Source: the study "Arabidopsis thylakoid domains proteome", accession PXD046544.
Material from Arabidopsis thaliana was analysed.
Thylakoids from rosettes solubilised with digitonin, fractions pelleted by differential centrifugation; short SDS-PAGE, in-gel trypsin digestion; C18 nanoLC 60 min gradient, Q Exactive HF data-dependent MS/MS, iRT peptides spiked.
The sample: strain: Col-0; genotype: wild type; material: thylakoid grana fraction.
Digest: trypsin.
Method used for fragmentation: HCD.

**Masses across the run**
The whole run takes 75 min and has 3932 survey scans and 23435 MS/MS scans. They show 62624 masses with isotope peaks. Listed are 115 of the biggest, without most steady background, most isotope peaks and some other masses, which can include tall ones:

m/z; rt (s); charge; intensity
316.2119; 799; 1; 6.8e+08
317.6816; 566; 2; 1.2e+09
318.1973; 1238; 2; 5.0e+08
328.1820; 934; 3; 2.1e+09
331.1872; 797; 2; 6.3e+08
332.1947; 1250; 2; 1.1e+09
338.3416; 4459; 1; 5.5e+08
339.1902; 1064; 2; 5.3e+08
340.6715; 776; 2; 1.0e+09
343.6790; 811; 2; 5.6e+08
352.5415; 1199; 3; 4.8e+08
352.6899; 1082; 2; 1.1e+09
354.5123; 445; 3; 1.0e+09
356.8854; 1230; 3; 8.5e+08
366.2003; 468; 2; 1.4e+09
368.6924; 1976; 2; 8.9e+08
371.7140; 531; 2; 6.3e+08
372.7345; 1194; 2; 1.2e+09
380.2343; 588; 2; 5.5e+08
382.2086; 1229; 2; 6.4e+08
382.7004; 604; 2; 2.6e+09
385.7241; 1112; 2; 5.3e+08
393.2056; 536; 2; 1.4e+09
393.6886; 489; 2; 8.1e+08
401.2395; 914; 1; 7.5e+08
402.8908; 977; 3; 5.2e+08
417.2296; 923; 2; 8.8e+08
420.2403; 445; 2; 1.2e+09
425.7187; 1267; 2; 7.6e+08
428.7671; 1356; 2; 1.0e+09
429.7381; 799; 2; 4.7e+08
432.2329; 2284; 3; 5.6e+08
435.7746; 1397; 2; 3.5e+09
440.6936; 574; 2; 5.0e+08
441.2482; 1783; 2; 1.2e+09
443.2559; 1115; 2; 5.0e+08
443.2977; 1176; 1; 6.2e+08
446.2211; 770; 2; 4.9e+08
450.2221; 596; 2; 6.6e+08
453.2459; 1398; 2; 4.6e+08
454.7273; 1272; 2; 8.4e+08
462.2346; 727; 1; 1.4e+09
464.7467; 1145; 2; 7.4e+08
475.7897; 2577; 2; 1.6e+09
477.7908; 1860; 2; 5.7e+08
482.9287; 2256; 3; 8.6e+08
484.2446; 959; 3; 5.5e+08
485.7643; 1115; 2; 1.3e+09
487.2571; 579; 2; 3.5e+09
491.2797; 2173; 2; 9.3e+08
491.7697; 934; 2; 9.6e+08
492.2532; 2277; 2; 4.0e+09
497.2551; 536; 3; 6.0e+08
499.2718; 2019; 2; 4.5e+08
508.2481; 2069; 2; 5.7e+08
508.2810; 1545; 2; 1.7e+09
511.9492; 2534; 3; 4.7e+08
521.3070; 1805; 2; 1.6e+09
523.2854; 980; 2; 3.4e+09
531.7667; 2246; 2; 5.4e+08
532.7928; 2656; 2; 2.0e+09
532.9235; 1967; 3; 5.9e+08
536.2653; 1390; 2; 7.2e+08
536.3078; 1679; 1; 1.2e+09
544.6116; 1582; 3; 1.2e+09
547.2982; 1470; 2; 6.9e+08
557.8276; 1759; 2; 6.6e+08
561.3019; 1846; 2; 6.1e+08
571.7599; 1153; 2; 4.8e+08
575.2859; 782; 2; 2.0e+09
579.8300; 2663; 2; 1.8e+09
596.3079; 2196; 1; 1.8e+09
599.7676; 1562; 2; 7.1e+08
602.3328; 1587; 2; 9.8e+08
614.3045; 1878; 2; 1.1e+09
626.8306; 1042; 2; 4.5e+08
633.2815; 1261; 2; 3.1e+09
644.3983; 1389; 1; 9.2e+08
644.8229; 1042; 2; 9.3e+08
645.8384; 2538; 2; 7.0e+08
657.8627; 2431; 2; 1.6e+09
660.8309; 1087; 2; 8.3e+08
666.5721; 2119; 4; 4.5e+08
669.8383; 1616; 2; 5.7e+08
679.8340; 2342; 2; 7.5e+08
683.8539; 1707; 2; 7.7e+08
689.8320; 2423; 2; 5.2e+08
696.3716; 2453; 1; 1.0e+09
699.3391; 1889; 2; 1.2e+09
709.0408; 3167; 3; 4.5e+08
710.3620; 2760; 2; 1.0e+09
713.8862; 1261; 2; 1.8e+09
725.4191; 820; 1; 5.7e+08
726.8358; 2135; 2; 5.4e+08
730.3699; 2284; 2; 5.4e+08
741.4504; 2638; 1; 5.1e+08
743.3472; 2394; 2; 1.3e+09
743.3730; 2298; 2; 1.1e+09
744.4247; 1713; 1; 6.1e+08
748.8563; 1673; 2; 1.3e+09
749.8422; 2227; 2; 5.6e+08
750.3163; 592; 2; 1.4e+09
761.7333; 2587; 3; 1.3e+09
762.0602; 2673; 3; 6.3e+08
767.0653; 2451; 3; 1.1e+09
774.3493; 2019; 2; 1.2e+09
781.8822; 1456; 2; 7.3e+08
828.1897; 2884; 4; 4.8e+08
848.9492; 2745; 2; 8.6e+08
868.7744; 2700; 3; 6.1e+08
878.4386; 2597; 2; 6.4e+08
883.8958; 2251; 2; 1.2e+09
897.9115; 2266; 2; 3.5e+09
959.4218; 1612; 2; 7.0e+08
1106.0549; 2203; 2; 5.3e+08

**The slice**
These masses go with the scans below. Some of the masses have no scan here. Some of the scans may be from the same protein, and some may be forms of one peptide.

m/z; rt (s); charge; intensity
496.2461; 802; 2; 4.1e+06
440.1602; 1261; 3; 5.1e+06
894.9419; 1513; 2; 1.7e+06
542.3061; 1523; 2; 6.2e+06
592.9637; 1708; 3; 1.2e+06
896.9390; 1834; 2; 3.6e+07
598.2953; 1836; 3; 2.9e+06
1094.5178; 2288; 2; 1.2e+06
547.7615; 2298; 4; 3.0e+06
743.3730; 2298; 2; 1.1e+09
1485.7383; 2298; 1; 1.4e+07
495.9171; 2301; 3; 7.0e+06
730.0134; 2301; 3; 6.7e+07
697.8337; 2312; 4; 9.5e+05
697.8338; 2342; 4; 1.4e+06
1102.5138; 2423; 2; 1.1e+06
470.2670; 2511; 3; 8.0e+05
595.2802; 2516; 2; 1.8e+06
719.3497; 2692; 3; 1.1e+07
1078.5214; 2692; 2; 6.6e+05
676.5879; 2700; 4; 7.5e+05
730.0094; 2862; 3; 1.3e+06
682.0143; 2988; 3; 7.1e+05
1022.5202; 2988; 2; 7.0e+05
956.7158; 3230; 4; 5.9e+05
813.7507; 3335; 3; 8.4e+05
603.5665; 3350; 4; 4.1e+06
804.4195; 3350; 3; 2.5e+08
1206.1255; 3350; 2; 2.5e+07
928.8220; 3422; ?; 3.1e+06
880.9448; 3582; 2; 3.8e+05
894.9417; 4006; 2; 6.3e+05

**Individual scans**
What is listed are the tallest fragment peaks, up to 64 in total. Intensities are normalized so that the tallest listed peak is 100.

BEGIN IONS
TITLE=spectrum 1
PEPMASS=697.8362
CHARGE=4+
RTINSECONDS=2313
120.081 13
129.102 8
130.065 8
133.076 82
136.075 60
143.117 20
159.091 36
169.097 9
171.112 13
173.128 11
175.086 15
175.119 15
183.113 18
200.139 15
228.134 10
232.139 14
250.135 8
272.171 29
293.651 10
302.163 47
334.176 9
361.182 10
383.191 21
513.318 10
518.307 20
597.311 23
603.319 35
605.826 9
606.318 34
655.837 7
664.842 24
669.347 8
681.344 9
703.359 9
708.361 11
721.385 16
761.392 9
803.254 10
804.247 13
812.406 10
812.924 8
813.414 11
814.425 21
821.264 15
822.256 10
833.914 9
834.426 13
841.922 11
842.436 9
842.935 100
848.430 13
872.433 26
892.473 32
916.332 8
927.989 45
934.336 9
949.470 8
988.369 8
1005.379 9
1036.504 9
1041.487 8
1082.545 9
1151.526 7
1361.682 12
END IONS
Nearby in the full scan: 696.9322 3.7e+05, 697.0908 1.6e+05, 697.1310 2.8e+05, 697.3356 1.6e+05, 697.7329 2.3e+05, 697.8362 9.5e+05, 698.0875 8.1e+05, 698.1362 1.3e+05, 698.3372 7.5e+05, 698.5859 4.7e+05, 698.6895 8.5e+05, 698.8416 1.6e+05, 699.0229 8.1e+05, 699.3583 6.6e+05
Assignment: unknown

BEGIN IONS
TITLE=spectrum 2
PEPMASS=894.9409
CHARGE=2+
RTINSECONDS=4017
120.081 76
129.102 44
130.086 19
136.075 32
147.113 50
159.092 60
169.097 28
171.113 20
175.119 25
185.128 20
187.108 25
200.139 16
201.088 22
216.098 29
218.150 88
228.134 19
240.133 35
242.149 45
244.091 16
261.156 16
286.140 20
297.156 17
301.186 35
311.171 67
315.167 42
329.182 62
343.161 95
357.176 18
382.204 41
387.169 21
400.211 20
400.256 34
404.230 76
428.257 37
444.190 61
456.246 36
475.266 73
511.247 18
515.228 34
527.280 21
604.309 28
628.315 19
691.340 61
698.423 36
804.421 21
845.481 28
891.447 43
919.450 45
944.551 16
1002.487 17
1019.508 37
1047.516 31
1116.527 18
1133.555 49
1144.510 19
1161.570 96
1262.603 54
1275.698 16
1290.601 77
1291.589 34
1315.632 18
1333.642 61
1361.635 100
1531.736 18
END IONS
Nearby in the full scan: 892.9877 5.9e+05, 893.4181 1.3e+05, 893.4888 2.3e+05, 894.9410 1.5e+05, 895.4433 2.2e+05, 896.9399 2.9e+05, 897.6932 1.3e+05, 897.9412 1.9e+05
Assignment: unidentified

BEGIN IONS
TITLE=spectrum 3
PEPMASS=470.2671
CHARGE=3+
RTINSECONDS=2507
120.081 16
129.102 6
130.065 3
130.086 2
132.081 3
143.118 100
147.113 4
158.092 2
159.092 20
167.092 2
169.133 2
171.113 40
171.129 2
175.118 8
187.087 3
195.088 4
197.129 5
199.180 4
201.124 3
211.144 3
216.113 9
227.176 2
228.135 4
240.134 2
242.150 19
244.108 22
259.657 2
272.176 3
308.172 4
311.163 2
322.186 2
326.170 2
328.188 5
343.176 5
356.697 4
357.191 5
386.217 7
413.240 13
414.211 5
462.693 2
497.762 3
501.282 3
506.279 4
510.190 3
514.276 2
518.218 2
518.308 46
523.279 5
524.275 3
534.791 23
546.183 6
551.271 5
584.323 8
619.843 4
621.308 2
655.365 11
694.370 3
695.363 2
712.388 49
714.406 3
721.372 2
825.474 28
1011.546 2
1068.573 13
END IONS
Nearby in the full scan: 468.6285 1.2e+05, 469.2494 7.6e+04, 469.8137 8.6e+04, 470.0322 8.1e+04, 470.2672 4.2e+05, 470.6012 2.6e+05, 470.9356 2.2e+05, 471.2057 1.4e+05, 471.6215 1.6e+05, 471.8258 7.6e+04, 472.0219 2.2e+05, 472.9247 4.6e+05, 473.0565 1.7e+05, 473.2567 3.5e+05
Assignment: GIAVGWLGHPVFR
Chance of being right: 0.99
Identified fragments:
175.118,y(1)
322.186,y(2)
518.308,y(4)
259.657,y(4)^2
655.365,y(5)
328.188,y(5)^2
712.388,y(6)
356.697,y(6)^2
825.474,y(7)
413.240,y(7)^2
1011.546,y(8)
506.279,y(8)^2
1068.573,y(9)
534.791,y(9)^2
619.843,y(11)^2
171.113,b(2)
242.150,b(3)
584.323,b(6)
158.092,y(1)-NH3
501.282,y(4)-NH3
695.363,y(6)-NH3
497.762,y(8)-NH3^2
143.118,a(2)
167.092,internal-GH-CO
169.133,internal-PV-CO
195.088,internal-GH
197.129,internal-PV
216.113,internal-GW-CO
228.135,internal-AVG
244.108,internal-GW
308.172,internal-LGH
343.176,internal-VGW
357.191,internal-GWL
414.211,internal-AVGW
120.081,imm F
159.092,imm W

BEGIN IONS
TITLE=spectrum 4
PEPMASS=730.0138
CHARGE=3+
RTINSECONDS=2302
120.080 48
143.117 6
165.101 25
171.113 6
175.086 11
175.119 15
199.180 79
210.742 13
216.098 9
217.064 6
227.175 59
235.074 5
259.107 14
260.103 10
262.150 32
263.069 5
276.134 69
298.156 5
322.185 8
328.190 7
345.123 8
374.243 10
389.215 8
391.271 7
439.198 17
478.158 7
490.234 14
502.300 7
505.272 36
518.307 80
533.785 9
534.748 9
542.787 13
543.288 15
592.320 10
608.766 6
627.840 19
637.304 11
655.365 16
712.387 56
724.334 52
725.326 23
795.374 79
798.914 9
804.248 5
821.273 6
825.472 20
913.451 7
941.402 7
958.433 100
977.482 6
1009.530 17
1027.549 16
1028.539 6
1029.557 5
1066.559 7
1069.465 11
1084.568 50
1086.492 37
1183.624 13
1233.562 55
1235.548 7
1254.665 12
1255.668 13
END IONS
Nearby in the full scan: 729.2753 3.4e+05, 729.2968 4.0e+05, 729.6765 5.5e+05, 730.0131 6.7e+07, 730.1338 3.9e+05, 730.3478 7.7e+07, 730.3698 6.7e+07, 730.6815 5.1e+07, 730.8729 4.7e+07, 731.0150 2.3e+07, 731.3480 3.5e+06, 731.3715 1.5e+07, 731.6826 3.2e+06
Compared with scan 3, the neutral mass is about 779.24 Da heavier. The peaks in common include that scan's y(1), y(2), y(4), y(5), y(5)^2, y(6) and y(7).
Assignment: AGSM[+15.9949]DNGDGIAVGW[+15.9949]LGHPVFR
Chance of being right: 0.90
Identified fragments:
175.119,y(1)
322.185,y(2)
518.307,y(4)
655.365,y(5)
328.190,y(5)^2
712.387,y(6)
825.472,y(7)
1027.549,y(8)
1084.568,y(9)
542.787,y(9)^2
1183.624,y(10)
592.320,y(10)^2
1254.665,y(11)
627.840,y(11)^2
798.914,y(15)^2
913.451,y(17)^2
216.098,b(3)
478.158,b(5)
821.273,b(9)
345.123,b(4)-H2O
804.248,b(9)-NH3
724.334,p-NH3^3
120.080,imm F
543.288,y(9)^2 M+1
1255.668,y(11) M+1

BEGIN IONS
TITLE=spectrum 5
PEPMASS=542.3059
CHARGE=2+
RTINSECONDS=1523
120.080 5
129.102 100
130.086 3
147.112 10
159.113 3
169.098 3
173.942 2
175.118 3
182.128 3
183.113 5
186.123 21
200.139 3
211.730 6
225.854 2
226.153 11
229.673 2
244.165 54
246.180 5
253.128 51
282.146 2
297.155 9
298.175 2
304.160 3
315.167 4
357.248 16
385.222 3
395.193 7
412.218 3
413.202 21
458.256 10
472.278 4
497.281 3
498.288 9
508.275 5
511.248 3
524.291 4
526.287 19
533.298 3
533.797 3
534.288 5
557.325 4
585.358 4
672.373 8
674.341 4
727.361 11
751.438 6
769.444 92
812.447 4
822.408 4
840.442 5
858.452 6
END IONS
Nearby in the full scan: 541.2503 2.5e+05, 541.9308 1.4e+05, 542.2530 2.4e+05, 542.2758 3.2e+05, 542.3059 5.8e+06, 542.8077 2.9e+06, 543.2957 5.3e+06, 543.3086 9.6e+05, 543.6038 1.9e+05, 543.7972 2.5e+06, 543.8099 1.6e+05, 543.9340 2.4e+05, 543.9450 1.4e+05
Assignment: [+27.9949]-TGKPSLDLPK
Chance of being right: 0.75
Next best: T[+27.9949]GKPSLDLPK [0.10]
Identified fragments for the leading candidate:
147.112,y(1)
244.165,y(2)
357.248,y(3)
472.278,y(4)
585.358,y(5)
769.444,y(7)
385.222,y(7)^2
315.167,b(3)
412.218,b(4)
727.361,b(7)
840.442,b(8)
129.102,y(1)-H2O
130.086,y(1)-NH3
226.153,y(2)-H2O
751.438,y(7)-H2O
297.155,b(3)-H2O
395.193,b(4)-NH3
812.447,a(8)
533.298,p-H2O^2
186.123,internal-GK
298.175,internal-PSL
413.202,internal-PSLD
526.287,internal-PSLDL
533.797,p-H2O^2 M+1

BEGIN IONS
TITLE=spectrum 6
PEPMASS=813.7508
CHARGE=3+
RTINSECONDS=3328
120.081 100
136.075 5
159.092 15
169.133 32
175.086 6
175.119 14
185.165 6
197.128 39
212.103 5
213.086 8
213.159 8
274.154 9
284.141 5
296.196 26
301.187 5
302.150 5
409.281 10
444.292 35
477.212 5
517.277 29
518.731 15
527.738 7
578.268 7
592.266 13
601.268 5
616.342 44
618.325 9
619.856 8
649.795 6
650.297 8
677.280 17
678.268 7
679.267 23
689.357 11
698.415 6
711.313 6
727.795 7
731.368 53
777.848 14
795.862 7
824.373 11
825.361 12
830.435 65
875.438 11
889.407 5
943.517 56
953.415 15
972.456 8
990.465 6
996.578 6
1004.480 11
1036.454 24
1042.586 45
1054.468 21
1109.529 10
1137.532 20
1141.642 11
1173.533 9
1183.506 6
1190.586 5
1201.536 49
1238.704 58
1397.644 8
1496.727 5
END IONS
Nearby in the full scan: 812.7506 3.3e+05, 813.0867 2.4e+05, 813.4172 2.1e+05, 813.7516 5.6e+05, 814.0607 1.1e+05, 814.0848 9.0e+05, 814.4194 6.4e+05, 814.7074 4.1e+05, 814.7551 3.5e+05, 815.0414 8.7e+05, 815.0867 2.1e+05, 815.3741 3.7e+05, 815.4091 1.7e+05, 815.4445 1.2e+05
Assignment: RM[+15.9949]PT[+27.9949]FFETFPVVLVDGDGIVR
Chance of being right: 0.50
Next best: [+27.9949]-RM[+15.9949]PTFFETFPVVLVDGDGIVR [0.15]
Identified fragments for the leading candidate:
175.119,y(1)
444.292,y(4)
616.342,y(6)
731.368,y(7)
830.435,y(8)
943.517,y(9)
1042.586,y(10)
1141.642,y(11)
1238.704,y(12)
619.856,y(12)^2
824.373,b(6)
953.415,b(7)
477.212,b(7)^2
1054.468,b(8)
527.738,b(8)^2
1201.536,b(9)
601.268,b(9)^2
649.795,b(10)^2
1397.644,b(11)
1496.727,b(12)
990.465,b(8)-CH4SO
1036.454,b(8)-H2O
518.731,b(8)-H2O^2
1137.532,b(9)-CH4SO
592.266,b(9)-H2O^2
1173.533,a(9)
169.133,internal-PV-CO
185.165,internal-VL-CO
197.128,internal-PV
213.159,internal-VL
296.196,internal-PVV
409.281,internal-PVVL
120.081,imm F
650.297,b(10)^2 M+1

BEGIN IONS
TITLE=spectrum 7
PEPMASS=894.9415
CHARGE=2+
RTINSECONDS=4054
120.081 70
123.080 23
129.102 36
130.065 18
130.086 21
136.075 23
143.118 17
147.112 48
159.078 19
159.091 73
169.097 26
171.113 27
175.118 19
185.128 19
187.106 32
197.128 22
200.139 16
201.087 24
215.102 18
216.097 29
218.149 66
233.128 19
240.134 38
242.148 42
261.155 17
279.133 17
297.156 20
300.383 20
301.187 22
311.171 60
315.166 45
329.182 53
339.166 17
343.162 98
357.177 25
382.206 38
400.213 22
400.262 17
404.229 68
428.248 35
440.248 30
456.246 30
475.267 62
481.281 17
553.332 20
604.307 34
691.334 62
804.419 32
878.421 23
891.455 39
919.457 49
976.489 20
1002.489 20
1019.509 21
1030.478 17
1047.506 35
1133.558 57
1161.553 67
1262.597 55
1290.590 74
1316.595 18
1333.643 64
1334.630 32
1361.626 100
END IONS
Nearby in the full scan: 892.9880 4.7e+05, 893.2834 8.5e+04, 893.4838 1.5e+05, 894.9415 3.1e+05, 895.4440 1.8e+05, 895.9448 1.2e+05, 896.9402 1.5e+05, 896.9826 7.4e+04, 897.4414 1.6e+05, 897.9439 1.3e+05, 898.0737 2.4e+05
Assignment: VSAGLAENQS[+27.9949]LSEAWAK
Chance of being right: 0.65
Identified fragments:
147.112,y(1)
218.149,y(2)
404.229,y(3)
475.267,y(4)
604.307,y(5)
691.334,y(6)
804.419,y(7)
919.457,y(8)
1047.506,y(9)
1161.553,y(10)
1290.590,y(11)
1361.626,y(12)
187.106,b(2)
315.166,b(4)
428.248,b(5)
129.102,y(1)-H2O
130.086,y(1)-NH3
200.139,y(2)-H2O
1030.478,y(9)-NH3
169.097,b(2)-H2O
240.134,b(3)-H2O
297.156,b(4)-H2O
481.281,b(6)-H2O
143.118,internal-GL-CO
159.078,internal-SA
171.113,internal-GL
185.128,internal-LA
201.087,internal-AE
216.097,internal-SAG
242.148,internal-AGL
329.182,internal-SAGL
339.166,internal-QS[+27.9949]L-H2O
357.177,internal-QS[+27.9949]L
159.091,imm W

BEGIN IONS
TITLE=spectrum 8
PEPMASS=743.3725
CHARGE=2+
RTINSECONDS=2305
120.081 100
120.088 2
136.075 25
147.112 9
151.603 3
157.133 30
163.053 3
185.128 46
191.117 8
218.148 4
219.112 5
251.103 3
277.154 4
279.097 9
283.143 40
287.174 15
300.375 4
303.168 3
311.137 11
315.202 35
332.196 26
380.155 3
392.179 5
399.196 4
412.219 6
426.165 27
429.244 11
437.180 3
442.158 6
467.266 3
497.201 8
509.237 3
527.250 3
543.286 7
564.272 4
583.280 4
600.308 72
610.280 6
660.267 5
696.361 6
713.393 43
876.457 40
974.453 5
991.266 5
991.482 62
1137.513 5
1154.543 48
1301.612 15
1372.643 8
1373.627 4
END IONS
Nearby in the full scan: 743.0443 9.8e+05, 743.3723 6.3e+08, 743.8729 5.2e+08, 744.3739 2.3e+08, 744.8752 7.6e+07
Assignment: LAFYDYIGNNPAK
Chance of being right: 0.99
Identified fragments:
147.112,y(1)
218.148,y(2)
315.202,y(3)
429.244,y(4)
543.286,y(5)
600.308,y(6)
713.393,y(7)
876.457,y(8)
991.482,y(9)
1154.543,y(10)
1301.612,y(11)
1372.643,y(12)
185.128,b(2)
332.196,b(3)
610.280,b(5)
412.219,y(4)-NH3
583.280,y(6)-NH3
696.361,y(7)-NH3
974.453,y(9)-NH3
1137.513,y(10)-NH3
157.133,a(2)
191.117,internal-AF-CO
219.112,internal-AF
251.103,internal-YD-CO
277.154,internal-YI
279.097,internal-YD
283.143,internal-FY-CO
311.137,internal-FY
392.179,internal-DYI
399.196,internal-IGNN
426.165,internal-FYD
442.158,internal-YDY
497.201,internal-AFYD
120.081,imm F
136.075,imm Y

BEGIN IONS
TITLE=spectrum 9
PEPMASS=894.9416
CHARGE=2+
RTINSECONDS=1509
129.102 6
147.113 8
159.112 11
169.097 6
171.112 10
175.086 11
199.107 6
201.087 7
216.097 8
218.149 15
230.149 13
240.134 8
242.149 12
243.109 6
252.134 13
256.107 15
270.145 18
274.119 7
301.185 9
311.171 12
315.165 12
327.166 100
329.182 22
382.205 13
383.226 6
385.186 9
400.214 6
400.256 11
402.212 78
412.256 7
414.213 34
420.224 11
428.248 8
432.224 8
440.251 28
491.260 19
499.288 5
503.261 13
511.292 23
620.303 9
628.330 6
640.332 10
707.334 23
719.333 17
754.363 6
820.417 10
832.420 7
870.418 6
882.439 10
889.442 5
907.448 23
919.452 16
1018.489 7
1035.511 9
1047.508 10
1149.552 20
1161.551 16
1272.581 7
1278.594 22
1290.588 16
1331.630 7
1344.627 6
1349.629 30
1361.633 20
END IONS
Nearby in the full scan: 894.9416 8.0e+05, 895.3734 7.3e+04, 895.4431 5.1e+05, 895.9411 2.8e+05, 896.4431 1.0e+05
Assignment: not identified

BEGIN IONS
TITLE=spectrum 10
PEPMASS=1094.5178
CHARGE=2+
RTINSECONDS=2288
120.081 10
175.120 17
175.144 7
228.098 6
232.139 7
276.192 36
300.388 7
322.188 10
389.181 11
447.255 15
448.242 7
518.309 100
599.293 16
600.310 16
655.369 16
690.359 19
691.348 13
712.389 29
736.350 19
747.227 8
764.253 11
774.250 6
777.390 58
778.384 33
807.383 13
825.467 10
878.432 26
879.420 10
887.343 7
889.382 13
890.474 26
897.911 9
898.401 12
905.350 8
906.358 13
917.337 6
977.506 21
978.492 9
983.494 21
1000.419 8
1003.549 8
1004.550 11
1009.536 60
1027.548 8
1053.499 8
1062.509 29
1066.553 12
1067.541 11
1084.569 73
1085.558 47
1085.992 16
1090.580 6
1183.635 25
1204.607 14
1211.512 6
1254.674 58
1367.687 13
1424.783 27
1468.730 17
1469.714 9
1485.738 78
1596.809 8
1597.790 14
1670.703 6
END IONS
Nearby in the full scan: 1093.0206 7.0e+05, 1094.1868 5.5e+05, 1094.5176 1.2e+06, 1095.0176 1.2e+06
The same neutral mass as scan 4, in a different charge state and at about the same time. Shared peaks include that scan's y(4), y(5), y(6), y(7), y(8), y(9), y(10) and y(11).
Assignment: AGSM[+15.9949]DNGDGIAVGW[+15.9949]LGHPVFR
Chance of being right: 0.90
Identified fragments:
175.120,y(1)
322.188,y(2)
518.309,y(4)
655.369,y(5)
712.389,y(6)
825.467,y(7)
1027.548,y(8)
1084.569,y(9)
1183.635,y(10)
1254.674,y(11)
1424.783,y(13)
764.253,b(8)
1067.541,y(9)-NH3
747.227,b(8)-NH3
917.337,b(10)-NH3
1085.992,p-NH3^2
120.081,imm F

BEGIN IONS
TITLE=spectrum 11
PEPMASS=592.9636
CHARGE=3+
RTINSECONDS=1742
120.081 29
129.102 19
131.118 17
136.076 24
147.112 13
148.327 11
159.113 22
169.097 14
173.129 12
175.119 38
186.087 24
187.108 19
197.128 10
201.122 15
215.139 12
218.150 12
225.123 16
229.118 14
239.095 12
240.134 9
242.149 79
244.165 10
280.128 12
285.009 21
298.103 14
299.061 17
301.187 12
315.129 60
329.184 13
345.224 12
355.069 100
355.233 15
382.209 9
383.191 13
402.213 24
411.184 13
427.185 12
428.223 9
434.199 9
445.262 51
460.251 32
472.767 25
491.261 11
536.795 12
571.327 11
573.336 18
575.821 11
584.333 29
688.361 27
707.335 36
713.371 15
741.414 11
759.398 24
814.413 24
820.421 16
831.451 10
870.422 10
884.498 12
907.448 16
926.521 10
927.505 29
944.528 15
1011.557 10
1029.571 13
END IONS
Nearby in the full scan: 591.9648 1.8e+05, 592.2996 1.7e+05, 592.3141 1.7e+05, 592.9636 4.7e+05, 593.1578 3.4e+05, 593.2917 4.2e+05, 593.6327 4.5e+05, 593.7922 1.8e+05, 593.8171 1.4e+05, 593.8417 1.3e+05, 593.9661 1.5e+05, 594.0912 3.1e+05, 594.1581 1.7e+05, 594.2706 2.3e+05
Assignment: VSAGLAENQSLSEAW[+15.9949]AK
Chance of being right: 0.20
Next best: VSAGLAENQSLSEAWSK [0.20]
Identified fragments for the leading candidate:
147.112,y(1)
218.150,y(2)
491.261,y(4)
707.335,y(6)
820.421,y(7)
907.448,y(8)
187.108,b(2)
129.102,y(1)-H2O
201.122,y(2)-NH3
402.213,y(3)-H2O
169.097,b(2)-H2O
240.134,b(3)-H2O
159.113,a(2)

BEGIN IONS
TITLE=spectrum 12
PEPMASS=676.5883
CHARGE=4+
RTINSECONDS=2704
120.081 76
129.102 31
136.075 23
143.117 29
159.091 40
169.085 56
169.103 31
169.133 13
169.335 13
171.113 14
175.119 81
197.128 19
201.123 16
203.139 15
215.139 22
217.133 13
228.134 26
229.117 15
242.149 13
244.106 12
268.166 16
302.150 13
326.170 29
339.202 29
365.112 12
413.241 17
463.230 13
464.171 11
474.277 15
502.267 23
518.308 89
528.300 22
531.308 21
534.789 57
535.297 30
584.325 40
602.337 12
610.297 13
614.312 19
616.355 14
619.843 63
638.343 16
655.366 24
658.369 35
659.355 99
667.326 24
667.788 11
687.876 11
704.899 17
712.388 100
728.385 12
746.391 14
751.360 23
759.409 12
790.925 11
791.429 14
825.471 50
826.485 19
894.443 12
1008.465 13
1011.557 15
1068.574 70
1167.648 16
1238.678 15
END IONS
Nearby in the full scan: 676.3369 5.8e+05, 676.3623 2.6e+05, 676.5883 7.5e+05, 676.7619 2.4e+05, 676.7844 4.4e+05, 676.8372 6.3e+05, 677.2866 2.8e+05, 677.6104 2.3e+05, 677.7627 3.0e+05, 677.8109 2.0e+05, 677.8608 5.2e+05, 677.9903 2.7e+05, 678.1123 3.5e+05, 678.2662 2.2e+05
Assignment: GGLFRAGSM[+15.9949]DNGDGIAVGWLGHPVFR selected as M+1
Chance of being right: 0.98
Identified fragments:
175.119,y(1)
518.308,y(4)
655.366,y(5)
712.388,y(6)
825.471,y(7)
413.241,y(7)^2
1011.557,y(8)
1068.574,y(9)
534.789,y(9)^2
1167.648,y(10)
584.325,y(10)^2
1238.678,y(11)
619.843,y(11)^2
704.899,y(13)^2
790.925,y(15)^2
228.134,b(3)
531.308,b(5)
602.337,b(6)
659.355,b(7)
746.391,b(8)
1008.465,b(10)
638.343,y(5)-NH3
728.385,b(8)-H2O
143.117,internal-GL-CO
169.133,internal-PV-CO
171.113,internal-GL
197.128,internal-PV
242.149,internal-GIA
244.106,internal-GW
120.081,imm F
159.091,imm W
791.429,y(15)^2 M+1

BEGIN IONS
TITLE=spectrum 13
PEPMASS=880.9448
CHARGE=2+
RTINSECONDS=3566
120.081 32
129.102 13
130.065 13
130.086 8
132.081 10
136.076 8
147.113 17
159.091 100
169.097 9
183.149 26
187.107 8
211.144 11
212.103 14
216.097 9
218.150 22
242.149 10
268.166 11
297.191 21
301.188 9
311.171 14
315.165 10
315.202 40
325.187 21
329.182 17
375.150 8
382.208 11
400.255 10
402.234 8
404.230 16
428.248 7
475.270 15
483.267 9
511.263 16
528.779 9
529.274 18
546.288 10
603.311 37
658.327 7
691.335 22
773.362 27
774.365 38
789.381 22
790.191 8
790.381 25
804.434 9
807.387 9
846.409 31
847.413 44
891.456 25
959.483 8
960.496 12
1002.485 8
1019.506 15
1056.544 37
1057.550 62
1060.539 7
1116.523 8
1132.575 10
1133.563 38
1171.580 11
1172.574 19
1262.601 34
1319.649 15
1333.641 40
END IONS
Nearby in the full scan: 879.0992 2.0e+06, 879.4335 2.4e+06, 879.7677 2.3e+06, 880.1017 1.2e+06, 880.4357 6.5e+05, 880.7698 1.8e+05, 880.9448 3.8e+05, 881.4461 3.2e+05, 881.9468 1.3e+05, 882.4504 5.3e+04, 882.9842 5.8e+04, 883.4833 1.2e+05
Assignment: VSAGLAENQSLSEAWAK
Chance of being right: 0.99
Identified fragments:
147.113,y(1)
218.150,y(2)
404.230,y(3)
475.270,y(4)
691.335,y(6)
804.434,y(7)
891.456,y(8)
1019.506,y(9)
1133.563,y(10)
1262.601,y(11)
1333.641,y(12)
187.107,b(2)
315.165,b(4)
428.248,b(5)
129.102,y(1)-H2O
130.086,y(1)-NH3
1002.485,y(9)-NH3
1116.523,y(10)-NH3
658.327,y(12)-H2O^2
169.097,b(2)-H2O
400.255,a(5)
216.097,internal-SAG
242.149,internal-AGL
311.171,internal-QSL-H2O
329.182,internal-QSL
159.091,imm W

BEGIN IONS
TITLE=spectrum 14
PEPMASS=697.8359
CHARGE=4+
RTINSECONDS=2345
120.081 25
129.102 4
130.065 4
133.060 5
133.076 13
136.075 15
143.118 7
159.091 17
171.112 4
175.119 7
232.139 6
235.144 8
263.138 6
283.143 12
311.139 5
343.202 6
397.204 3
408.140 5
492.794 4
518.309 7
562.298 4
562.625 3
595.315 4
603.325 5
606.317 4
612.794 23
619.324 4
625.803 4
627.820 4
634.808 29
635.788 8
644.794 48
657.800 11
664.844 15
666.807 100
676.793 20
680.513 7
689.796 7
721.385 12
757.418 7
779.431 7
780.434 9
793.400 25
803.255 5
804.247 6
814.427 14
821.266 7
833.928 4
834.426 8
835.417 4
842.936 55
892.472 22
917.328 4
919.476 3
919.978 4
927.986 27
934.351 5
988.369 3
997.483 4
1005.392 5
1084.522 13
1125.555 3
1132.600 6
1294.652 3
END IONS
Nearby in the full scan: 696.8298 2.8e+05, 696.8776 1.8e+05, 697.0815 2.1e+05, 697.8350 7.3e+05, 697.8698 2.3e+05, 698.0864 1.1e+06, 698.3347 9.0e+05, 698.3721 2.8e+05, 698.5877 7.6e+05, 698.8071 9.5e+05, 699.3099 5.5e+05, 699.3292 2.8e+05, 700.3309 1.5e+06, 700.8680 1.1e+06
Assignment: unassigned

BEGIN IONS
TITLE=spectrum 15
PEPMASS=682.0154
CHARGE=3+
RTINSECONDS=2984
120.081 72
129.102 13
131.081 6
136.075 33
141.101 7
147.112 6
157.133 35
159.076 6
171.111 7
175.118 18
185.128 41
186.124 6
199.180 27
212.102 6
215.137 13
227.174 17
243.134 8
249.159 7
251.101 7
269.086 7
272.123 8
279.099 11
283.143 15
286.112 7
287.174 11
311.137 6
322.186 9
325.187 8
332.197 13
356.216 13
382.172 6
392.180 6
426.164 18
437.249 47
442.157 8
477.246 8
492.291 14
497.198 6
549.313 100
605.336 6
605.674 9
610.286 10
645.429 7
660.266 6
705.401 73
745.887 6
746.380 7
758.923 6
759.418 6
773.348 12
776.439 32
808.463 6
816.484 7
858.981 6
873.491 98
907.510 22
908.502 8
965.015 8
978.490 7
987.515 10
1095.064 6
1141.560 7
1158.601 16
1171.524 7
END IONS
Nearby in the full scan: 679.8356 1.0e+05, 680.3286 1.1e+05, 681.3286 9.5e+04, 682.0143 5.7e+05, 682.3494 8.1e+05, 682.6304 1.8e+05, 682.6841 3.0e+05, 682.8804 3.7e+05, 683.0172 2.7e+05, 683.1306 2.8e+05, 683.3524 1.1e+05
Relative to scan 8, the neutral mass is about 558.29 Da heavier. Recurring here: scan 8's b(2), b(3) and b(5). Shifted by that mass: that scan's y(1) to 705.401 (y(6) here), y(2) to 776.439 (y(7) here), y(3) to 873.491 (y(8) here), y(6) to 1158.601 (y(11) here).
Assignment: LAFYDYIGNNPAK[+27.9949]GGLFR
Chance of being right: 0.90
Identified fragments:
175.118,y(1)
322.186,y(2)
492.291,y(4)
549.313,y(5)
705.401,y(6)
776.439,y(7)
873.491,y(8)
437.249,y(8)^2
1158.601,y(11)
185.128,b(2)
332.197,b(3)
610.286,b(5)
773.348,b(6)
759.418,y(7)-NH3
477.246,b(4)-H2O
157.133,a(2)
171.111,internal-IG
212.102,internal-NP
251.101,internal-YD-CO
279.099,internal-YD
283.143,internal-FY-CO
286.112,internal-GNN
311.137,internal-FY
325.187,internal-PAK[+27.9949]
392.180,internal-DYI
426.164,internal-FYD
442.157,internal-YDY
497.198,internal-AFYD
120.081,imm F
136.075,imm Y

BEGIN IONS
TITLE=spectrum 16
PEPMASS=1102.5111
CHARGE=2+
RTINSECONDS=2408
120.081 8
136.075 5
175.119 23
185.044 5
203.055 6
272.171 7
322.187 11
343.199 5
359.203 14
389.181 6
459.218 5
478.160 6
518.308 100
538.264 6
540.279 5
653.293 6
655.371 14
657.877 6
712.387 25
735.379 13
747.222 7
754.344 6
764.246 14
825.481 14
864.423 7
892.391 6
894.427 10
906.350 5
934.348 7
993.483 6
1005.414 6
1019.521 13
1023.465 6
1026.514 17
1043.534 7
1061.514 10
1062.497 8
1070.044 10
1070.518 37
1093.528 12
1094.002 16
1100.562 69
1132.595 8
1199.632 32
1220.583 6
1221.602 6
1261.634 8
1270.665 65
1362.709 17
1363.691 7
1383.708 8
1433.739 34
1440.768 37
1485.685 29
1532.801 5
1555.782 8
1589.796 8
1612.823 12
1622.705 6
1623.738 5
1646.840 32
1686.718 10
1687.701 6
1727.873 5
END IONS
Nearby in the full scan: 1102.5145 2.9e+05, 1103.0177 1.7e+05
Compared with scan 10, this peptide measures about 15.99 Da heavier. Recurring here: scan 10's b(8), y(1), y(2), y(4), y(5), y(6) and y(7). Moved by the same mass: scan 10's y(8) to 1043.534, y(9) to 1100.562, y(10) to 1199.632, y(11) to 1270.665, y(13) to 1440.768.
Assignment: AGSM[+15.9949]DNGDGIAVGW[+31.9898]LGHPVFR
Chance of being right: 0.90
Identified fragments:
175.119,y(1)
322.187,y(2)
518.308,y(4)
655.371,y(5)
712.387,y(6)
825.481,y(7)
1043.534,y(8)
1100.562,y(9)
1199.632,y(10)
1270.665,y(11)
1440.768,y(13)
1555.782,y(14)
1612.823,y(15)
478.160,b(5)
764.246,b(8)
934.348,b(10)
1686.718,b(17)
892.391,b(18)^2
1026.514,y(8)-NH3
747.222,b(8)-NH3
1070.518,p-CH4SO^2
1094.002,p-NH3^2
389.181,internal-GW[+31.9898]L
120.081,imm F

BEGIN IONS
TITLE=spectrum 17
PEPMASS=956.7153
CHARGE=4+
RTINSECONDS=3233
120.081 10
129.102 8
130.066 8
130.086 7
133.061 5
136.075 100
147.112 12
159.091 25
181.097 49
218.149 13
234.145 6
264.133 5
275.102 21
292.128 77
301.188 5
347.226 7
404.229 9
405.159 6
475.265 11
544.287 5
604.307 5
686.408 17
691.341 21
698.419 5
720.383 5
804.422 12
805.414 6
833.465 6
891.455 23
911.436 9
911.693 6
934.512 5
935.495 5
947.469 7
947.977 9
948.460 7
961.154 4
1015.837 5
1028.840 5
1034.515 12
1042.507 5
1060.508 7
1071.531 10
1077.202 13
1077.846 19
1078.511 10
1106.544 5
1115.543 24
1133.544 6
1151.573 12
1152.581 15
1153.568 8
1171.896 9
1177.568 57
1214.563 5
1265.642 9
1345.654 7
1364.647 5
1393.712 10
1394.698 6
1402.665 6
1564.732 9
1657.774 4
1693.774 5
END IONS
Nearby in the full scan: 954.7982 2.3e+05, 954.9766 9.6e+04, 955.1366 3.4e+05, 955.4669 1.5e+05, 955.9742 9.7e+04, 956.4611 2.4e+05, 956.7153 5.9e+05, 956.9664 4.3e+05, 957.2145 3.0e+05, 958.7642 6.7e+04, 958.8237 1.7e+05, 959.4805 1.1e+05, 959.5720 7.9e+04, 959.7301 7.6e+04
Assignment: YQWDQGYFQQEIYRRVSAGLAENQSLSEAWAK selected as M+2
Chance of being right: 0.90
Identified fragments:
147.112,y(1)
218.149,y(2)
404.229,y(3)
475.265,y(4)
604.307,y(5)
691.341,y(6)
804.422,y(7)
891.455,y(8)
961.154,y(25)^3
1034.515,y(27)^3
1077.202,y(28)^3
1115.543,y(29)^3
1177.568,y(30)^3
292.128,b(2)
129.102,y(1)-H2O
130.086,y(1)-NH3
275.102,b(2)-NH3
264.133,a(2)
120.081,imm F
136.075,imm Y
159.091,imm W

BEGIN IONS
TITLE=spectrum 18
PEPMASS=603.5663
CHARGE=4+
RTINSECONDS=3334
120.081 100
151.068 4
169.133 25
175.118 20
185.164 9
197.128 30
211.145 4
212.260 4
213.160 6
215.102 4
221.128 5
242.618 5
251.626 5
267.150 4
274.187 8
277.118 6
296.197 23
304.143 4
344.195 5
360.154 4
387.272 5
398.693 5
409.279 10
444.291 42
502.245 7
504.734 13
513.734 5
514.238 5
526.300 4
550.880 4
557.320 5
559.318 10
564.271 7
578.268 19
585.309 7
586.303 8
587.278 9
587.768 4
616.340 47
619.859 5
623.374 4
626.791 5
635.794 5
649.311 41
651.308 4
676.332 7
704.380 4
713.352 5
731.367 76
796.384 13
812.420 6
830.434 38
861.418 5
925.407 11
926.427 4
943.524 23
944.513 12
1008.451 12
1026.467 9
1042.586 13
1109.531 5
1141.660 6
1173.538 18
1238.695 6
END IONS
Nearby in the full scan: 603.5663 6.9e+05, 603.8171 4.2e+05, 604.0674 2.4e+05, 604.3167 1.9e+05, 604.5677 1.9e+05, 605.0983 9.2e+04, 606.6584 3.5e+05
Assignment: RM[+15.9949]PTFFETFPVVLVDGDGIVR
Chance of being right: 0.99
Identified fragments:
175.118,y(1)
274.187,y(2)
387.272,y(3)
444.291,y(4)
559.318,y(5)
616.340,y(6)
731.367,y(7)
830.434,y(8)
943.524,y(9)
1042.586,y(10)
1141.660,y(11)
1238.695,y(12)
619.859,y(12)^2
304.143,b(2)
502.245,b(4)
251.626,b(4)^2
649.311,b(5)
796.384,b(6)
398.693,b(6)^2
925.407,b(7)
1026.467,b(8)
513.734,b(8)^2
1173.538,b(9)
587.278,b(9)^2
635.794,b(10)^2
713.352,y(7)-H2O
812.420,y(8)-H2O
242.618,b(4)-H2O^2
585.309,b(5)-CH4SO
861.418,b(7)-CH4SO
1008.451,b(8)-H2O
504.734,b(8)-H2O^2
578.268,b(9)-H2O^2
626.791,b(10)-H2O^2
676.332,b(11)-H2O^2
169.133,internal-PV-CO
185.164,internal-VL-CO
197.128,internal-PV
213.160,internal-VL
215.102,internal-VD
277.118,internal-FE
296.197,internal-PVV
344.195,internal-FPV
409.279,internal-PVVL
623.374,internal-PVVLVD
120.081,imm F
514.238,b(8)^2 M+1

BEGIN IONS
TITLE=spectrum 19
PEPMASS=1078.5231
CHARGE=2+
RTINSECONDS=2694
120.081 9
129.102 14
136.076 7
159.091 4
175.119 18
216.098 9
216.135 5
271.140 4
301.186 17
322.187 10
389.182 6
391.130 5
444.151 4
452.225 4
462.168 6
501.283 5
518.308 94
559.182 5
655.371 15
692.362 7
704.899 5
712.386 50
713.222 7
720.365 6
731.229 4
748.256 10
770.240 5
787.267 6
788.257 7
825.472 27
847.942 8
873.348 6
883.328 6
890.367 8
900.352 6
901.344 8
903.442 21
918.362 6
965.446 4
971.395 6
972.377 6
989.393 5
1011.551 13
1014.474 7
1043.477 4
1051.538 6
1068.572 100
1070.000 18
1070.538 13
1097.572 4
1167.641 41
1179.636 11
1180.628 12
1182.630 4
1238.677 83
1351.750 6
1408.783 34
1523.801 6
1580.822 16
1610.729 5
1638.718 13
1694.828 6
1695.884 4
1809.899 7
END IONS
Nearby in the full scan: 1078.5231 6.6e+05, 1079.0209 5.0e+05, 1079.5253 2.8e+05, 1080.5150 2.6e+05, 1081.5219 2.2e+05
Against scan 4, the neutral mass is about 31.99 Da lighter. Shared peaks include that scan's b(3), y(1), y(2), y(4), y(5), y(6) and y(7).
Assignment: AGSMDNGDGIAVGWLGHPVFR
Chance of being right: 0.99
Identified fragments:
175.119,y(1)
322.187,y(2)
518.308,y(4)
655.371,y(5)
712.386,y(6)
825.472,y(7)
1011.551,y(8)
1068.572,y(9)
1167.641,y(10)
1238.677,y(11)
1351.750,y(12)
1408.783,y(13)
704.899,y(13)^2
1523.801,y(14)
1580.822,y(15)
847.942,y(16)^2
1809.899,y(17)
216.098,b(3)
462.168,b(5)
748.256,b(8)
918.362,b(10)
989.393,b(11)
1638.718,b(17)
501.283,y(4)-NH3
1051.538,y(9)-NH3
444.151,b(5)-H2O
559.182,b(6)-NH3
731.229,b(8)-NH3
787.267,b(9)-H2O
788.257,b(9)-NH3
900.352,b(10)-H2O
971.395,b(11)-H2O
972.377,b(11)-NH3
890.367,a(10)
1610.729,a(17)
1070.000,p-NH3^2
391.130,internal-GSMD
120.081,imm F
159.091,imm W

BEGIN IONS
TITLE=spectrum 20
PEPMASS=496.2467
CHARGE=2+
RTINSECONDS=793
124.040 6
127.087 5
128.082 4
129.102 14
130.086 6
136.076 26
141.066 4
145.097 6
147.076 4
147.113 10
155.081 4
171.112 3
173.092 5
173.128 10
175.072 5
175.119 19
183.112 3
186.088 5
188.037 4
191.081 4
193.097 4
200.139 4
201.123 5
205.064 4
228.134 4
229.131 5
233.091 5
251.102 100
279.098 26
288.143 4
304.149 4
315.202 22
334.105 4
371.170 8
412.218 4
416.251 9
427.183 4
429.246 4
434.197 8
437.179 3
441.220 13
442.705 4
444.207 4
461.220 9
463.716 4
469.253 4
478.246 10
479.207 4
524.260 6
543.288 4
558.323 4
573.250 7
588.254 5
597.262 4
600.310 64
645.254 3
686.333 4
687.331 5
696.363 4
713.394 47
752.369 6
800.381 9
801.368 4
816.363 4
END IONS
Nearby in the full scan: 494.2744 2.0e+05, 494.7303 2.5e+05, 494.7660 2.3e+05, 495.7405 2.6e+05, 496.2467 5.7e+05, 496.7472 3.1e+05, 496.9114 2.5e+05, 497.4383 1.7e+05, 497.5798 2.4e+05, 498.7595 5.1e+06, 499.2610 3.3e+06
Compared with scan 8, this peptide measures about 494.25 Da lighter. The peaks in common include scan 8's y(1), y(3), y(4), y(5), y(6) and y(7).
Assignment: DYIGNNPAK
Chance of being right: 0.99
Identified fragments:
147.113,y(1)
315.202,y(3)
429.246,y(4)
543.288,y(5)
600.310,y(6)
713.394,y(7)
279.098,b(2)
129.102,y(1)-H2O
130.086,y(1)-NH3
200.139,y(2)-H2O
201.123,y(2)-NH3
412.218,y(4)-NH3
696.363,y(7)-NH3
251.102,a(2)
171.112,internal-IG
136.076,imm Y

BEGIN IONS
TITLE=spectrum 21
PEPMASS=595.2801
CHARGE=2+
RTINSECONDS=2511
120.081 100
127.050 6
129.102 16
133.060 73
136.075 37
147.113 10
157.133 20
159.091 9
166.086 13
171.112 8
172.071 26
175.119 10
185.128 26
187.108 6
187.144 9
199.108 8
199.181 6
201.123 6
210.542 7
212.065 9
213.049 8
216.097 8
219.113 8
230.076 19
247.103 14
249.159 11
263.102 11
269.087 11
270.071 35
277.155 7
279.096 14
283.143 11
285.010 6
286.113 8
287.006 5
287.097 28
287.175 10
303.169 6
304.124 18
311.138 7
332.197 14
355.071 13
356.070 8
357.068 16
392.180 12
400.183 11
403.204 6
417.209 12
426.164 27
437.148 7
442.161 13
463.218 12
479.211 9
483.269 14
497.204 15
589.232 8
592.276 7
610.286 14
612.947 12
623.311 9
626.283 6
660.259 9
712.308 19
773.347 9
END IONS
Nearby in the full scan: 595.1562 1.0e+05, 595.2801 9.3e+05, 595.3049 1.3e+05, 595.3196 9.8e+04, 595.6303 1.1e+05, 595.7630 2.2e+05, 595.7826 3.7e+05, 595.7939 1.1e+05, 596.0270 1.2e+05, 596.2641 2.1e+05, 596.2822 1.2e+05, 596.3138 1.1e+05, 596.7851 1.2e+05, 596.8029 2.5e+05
Against scan 8, this peptide measures about 296.18 Da lighter. The peaks in common include that scan's b(2), b(3) and b(5). Moved by the same mass: that scan's y(4) to 133.060 (y(1) here), y(5) to 247.103 (y(2) here), y(6) to 304.124 (y(3) here), y(7) to 417.209 (y(4) here).
Assignment: LAFYDYIGNN
Chance of being right: 0.99
Identified fragments:
133.060,y(1)
247.103,y(2)
304.124,y(3)
417.209,y(4)
185.128,b(2)
332.197,b(3)
610.286,b(5)
773.347,b(6)
230.076,y(2)-NH3
286.113,y(3)-H2O
287.097,y(3)-NH3
400.183,y(4)-NH3
592.276,b(5)-H2O
157.133,a(2)
171.112,internal-IG
172.071,internal-GN
219.113,internal-AF
249.159,internal-YI-CO
277.155,internal-YI
279.096,internal-YD
283.143,internal-FY-CO
311.138,internal-FY
392.180,internal-DYI
426.164,internal-FYD
442.161,internal-YDY
497.204,internal-AFYD
589.232,internal-FYDY
120.081,imm F
136.075,imm Y

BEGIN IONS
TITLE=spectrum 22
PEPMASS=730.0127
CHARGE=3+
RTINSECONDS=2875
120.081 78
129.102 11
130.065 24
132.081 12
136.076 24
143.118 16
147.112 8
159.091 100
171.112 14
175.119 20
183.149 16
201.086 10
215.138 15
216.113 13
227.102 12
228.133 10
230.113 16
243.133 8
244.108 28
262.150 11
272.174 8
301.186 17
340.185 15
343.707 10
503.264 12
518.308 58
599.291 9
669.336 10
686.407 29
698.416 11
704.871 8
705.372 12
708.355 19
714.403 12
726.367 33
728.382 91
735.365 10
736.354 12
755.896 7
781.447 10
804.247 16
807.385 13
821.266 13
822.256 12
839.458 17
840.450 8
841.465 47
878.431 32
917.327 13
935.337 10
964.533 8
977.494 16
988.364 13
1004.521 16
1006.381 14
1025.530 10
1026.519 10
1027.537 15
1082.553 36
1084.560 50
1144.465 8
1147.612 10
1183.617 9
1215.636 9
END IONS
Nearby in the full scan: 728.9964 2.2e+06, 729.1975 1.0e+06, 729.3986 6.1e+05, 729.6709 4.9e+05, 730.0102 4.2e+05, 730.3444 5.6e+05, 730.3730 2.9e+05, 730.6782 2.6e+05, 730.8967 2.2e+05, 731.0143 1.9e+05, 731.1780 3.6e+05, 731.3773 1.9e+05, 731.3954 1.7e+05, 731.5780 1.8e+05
Assignment: AGSM[+15.9949]DNGDGIAVGWLGH[+15.9949]PVFR
Chance of being right: 0.40
Identified fragments:
175.119,y(1)
518.308,y(4)
728.382,y(6)
841.465,y(7)
1027.537,y(8)
1084.560,y(9)
1183.617,y(10)
821.266,b(9)
804.247,b(9)-NH3
917.327,b(10)-NH3
988.364,b(11)-NH3
1144.465,b(13)-NH3
143.118,internal-GI-CO
171.112,internal-GI
216.113,internal-GW-CO
228.133,internal-AVG
244.108,internal-GW
120.081,imm F
159.091,imm W

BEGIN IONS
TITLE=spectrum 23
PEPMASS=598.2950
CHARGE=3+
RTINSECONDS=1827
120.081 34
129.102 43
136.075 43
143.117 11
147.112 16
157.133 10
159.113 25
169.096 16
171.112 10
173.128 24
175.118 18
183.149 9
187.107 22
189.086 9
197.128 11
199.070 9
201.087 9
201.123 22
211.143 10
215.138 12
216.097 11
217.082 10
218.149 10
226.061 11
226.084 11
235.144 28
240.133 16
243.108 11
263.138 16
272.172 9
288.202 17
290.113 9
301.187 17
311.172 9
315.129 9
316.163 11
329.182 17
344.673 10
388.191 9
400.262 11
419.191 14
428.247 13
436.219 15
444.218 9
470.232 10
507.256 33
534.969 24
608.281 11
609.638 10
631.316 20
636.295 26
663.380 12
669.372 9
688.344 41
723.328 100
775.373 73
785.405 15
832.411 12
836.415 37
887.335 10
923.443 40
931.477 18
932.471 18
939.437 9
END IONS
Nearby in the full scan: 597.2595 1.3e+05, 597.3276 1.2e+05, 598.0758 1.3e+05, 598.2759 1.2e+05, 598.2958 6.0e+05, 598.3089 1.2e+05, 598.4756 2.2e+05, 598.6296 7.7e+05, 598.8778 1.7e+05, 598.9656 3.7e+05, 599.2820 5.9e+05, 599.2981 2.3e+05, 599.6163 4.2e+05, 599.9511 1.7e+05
Compared with scan 13, this peptide measures about 31.99 Da heavier. Recurring here: that scan's b(2), b(5), y(1) and y(2). Moved by the same mass: that scan's y(3) to 436.219, y(4) to 507.256, y(6) to 723.328, y(7) to 836.415, y(8) to 923.443.
Assignment: VSAGLAENQSLSEAW[+31.9898]AK
Chance of being right: 0.90
Identified fragments:
147.112,y(1)
218.149,y(2)
436.219,y(3)
507.256,y(4)
636.295,y(5)
723.328,y(6)
836.415,y(7)
923.443,y(8)
187.107,b(2)
428.247,b(5)
129.102,y(1)-H2O
201.123,y(2)-NH3
419.191,y(3)-NH3
169.096,b(2)-H2O
240.133,b(3)-H2O
159.113,a(2)
216.097,internal-SAG
311.172,internal-QSL-H2O
315.129,internal-AEN
329.182,internal-QSL

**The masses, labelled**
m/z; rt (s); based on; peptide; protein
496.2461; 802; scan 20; DYIGNNPAK; psbB
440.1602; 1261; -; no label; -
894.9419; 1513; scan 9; no label; -
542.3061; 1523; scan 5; [+27.9949]-TGKPSLDLPK (site uncertain); psbB
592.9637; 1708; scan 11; VSAGLAENQSLSEAW[+15.9949]AK (only a guess); psbB, if the peptide is right
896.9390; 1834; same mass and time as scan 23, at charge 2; VSAGLAENQSLSEAW[+31.9898]AK; psbB
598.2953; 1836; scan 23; VSAGLAENQSLSEAW[+31.9898]AK; psbB
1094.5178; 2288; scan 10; AGSM[+15.9949]DNGDGIAVGW[+15.9949]LGHPVFR; psbB
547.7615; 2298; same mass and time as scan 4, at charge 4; AGSM[+15.9949]DNGDGIAVGW[+15.9949]LGHPVFR; psbB
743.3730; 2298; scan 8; LAFYDYIGNNPAK; psbB
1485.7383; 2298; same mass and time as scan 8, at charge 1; LAFYDYIGNNPAK; psbB
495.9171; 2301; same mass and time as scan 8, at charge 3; LAFYDYIGNNPAK; psbB
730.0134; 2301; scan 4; AGSM[+15.9949]DNGDGIAVGW[+15.9949]LGHPVFR; psbB
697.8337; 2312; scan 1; no label; -
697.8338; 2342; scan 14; no label; -
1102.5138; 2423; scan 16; AGSM[+15.9949]DNGDGIAVGW[+31.9898]LGHPVFR; psbB
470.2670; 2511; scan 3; GIAVGWLGHPVFR; psbB
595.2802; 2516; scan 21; LAFYDYIGNN; psbB
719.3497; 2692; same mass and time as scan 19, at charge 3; AGSMDNGDGIAVGWLGHPVFR; psbB
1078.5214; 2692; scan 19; AGSMDNGDGIAVGWLGHPVFR; psbB
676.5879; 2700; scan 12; GGLFRAGSM[+15.9949]DNGDGIAVGWLGHPVFR selected as M+1; psbB
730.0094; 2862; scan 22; AGSM[+15.9949]DNGDGIAVGWLGH[+15.9949]PVFR (only a guess); psbB, if the peptide is right
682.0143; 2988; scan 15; LAFYDYIGNNPAK[+27.9949]GGLFR; psbB
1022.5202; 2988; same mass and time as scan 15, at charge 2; LAFYDYIGNNPAK[+27.9949]GGLFR; psbB
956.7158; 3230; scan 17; YQWDQGYFQQEIYRRVSAGLAENQSLSEAWAK selected as M+2; psbB
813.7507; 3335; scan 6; RM[+15.9949]PT[+27.9949]FFETFPVVLVDGDGIVR (uncertain); psbB, if the peptide is right
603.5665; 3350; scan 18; RM[+15.9949]PTFFETFPVVLVDGDGIVR; psbB
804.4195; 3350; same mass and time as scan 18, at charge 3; RM[+15.9949]PTFFETFPVVLVDGDGIVR; psbB
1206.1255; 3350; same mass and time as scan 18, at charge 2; RM[+15.9949]PTFFETFPVVLVDGDGIVR; psbB
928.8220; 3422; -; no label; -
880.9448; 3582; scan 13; VSAGLAENQSLSEAWAK; psbB
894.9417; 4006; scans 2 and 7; VSAGLAENQS[+27.9949]LSEAWAK (uncertain); psbB, if the peptide is right

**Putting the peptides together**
- Scans 3, 4, 5, 8, 10, 12, 13, 15, 16, 17, 18, 19, 20, 21 and 23: 11 peptides of Photosystem II CP47 reaction center protein (psbB, P56777). These scans cover residues 128-137, 273-304, 309-347 and 358-378 of its 508 residues. Scans 6, 7, 11 and 22 may belong here too.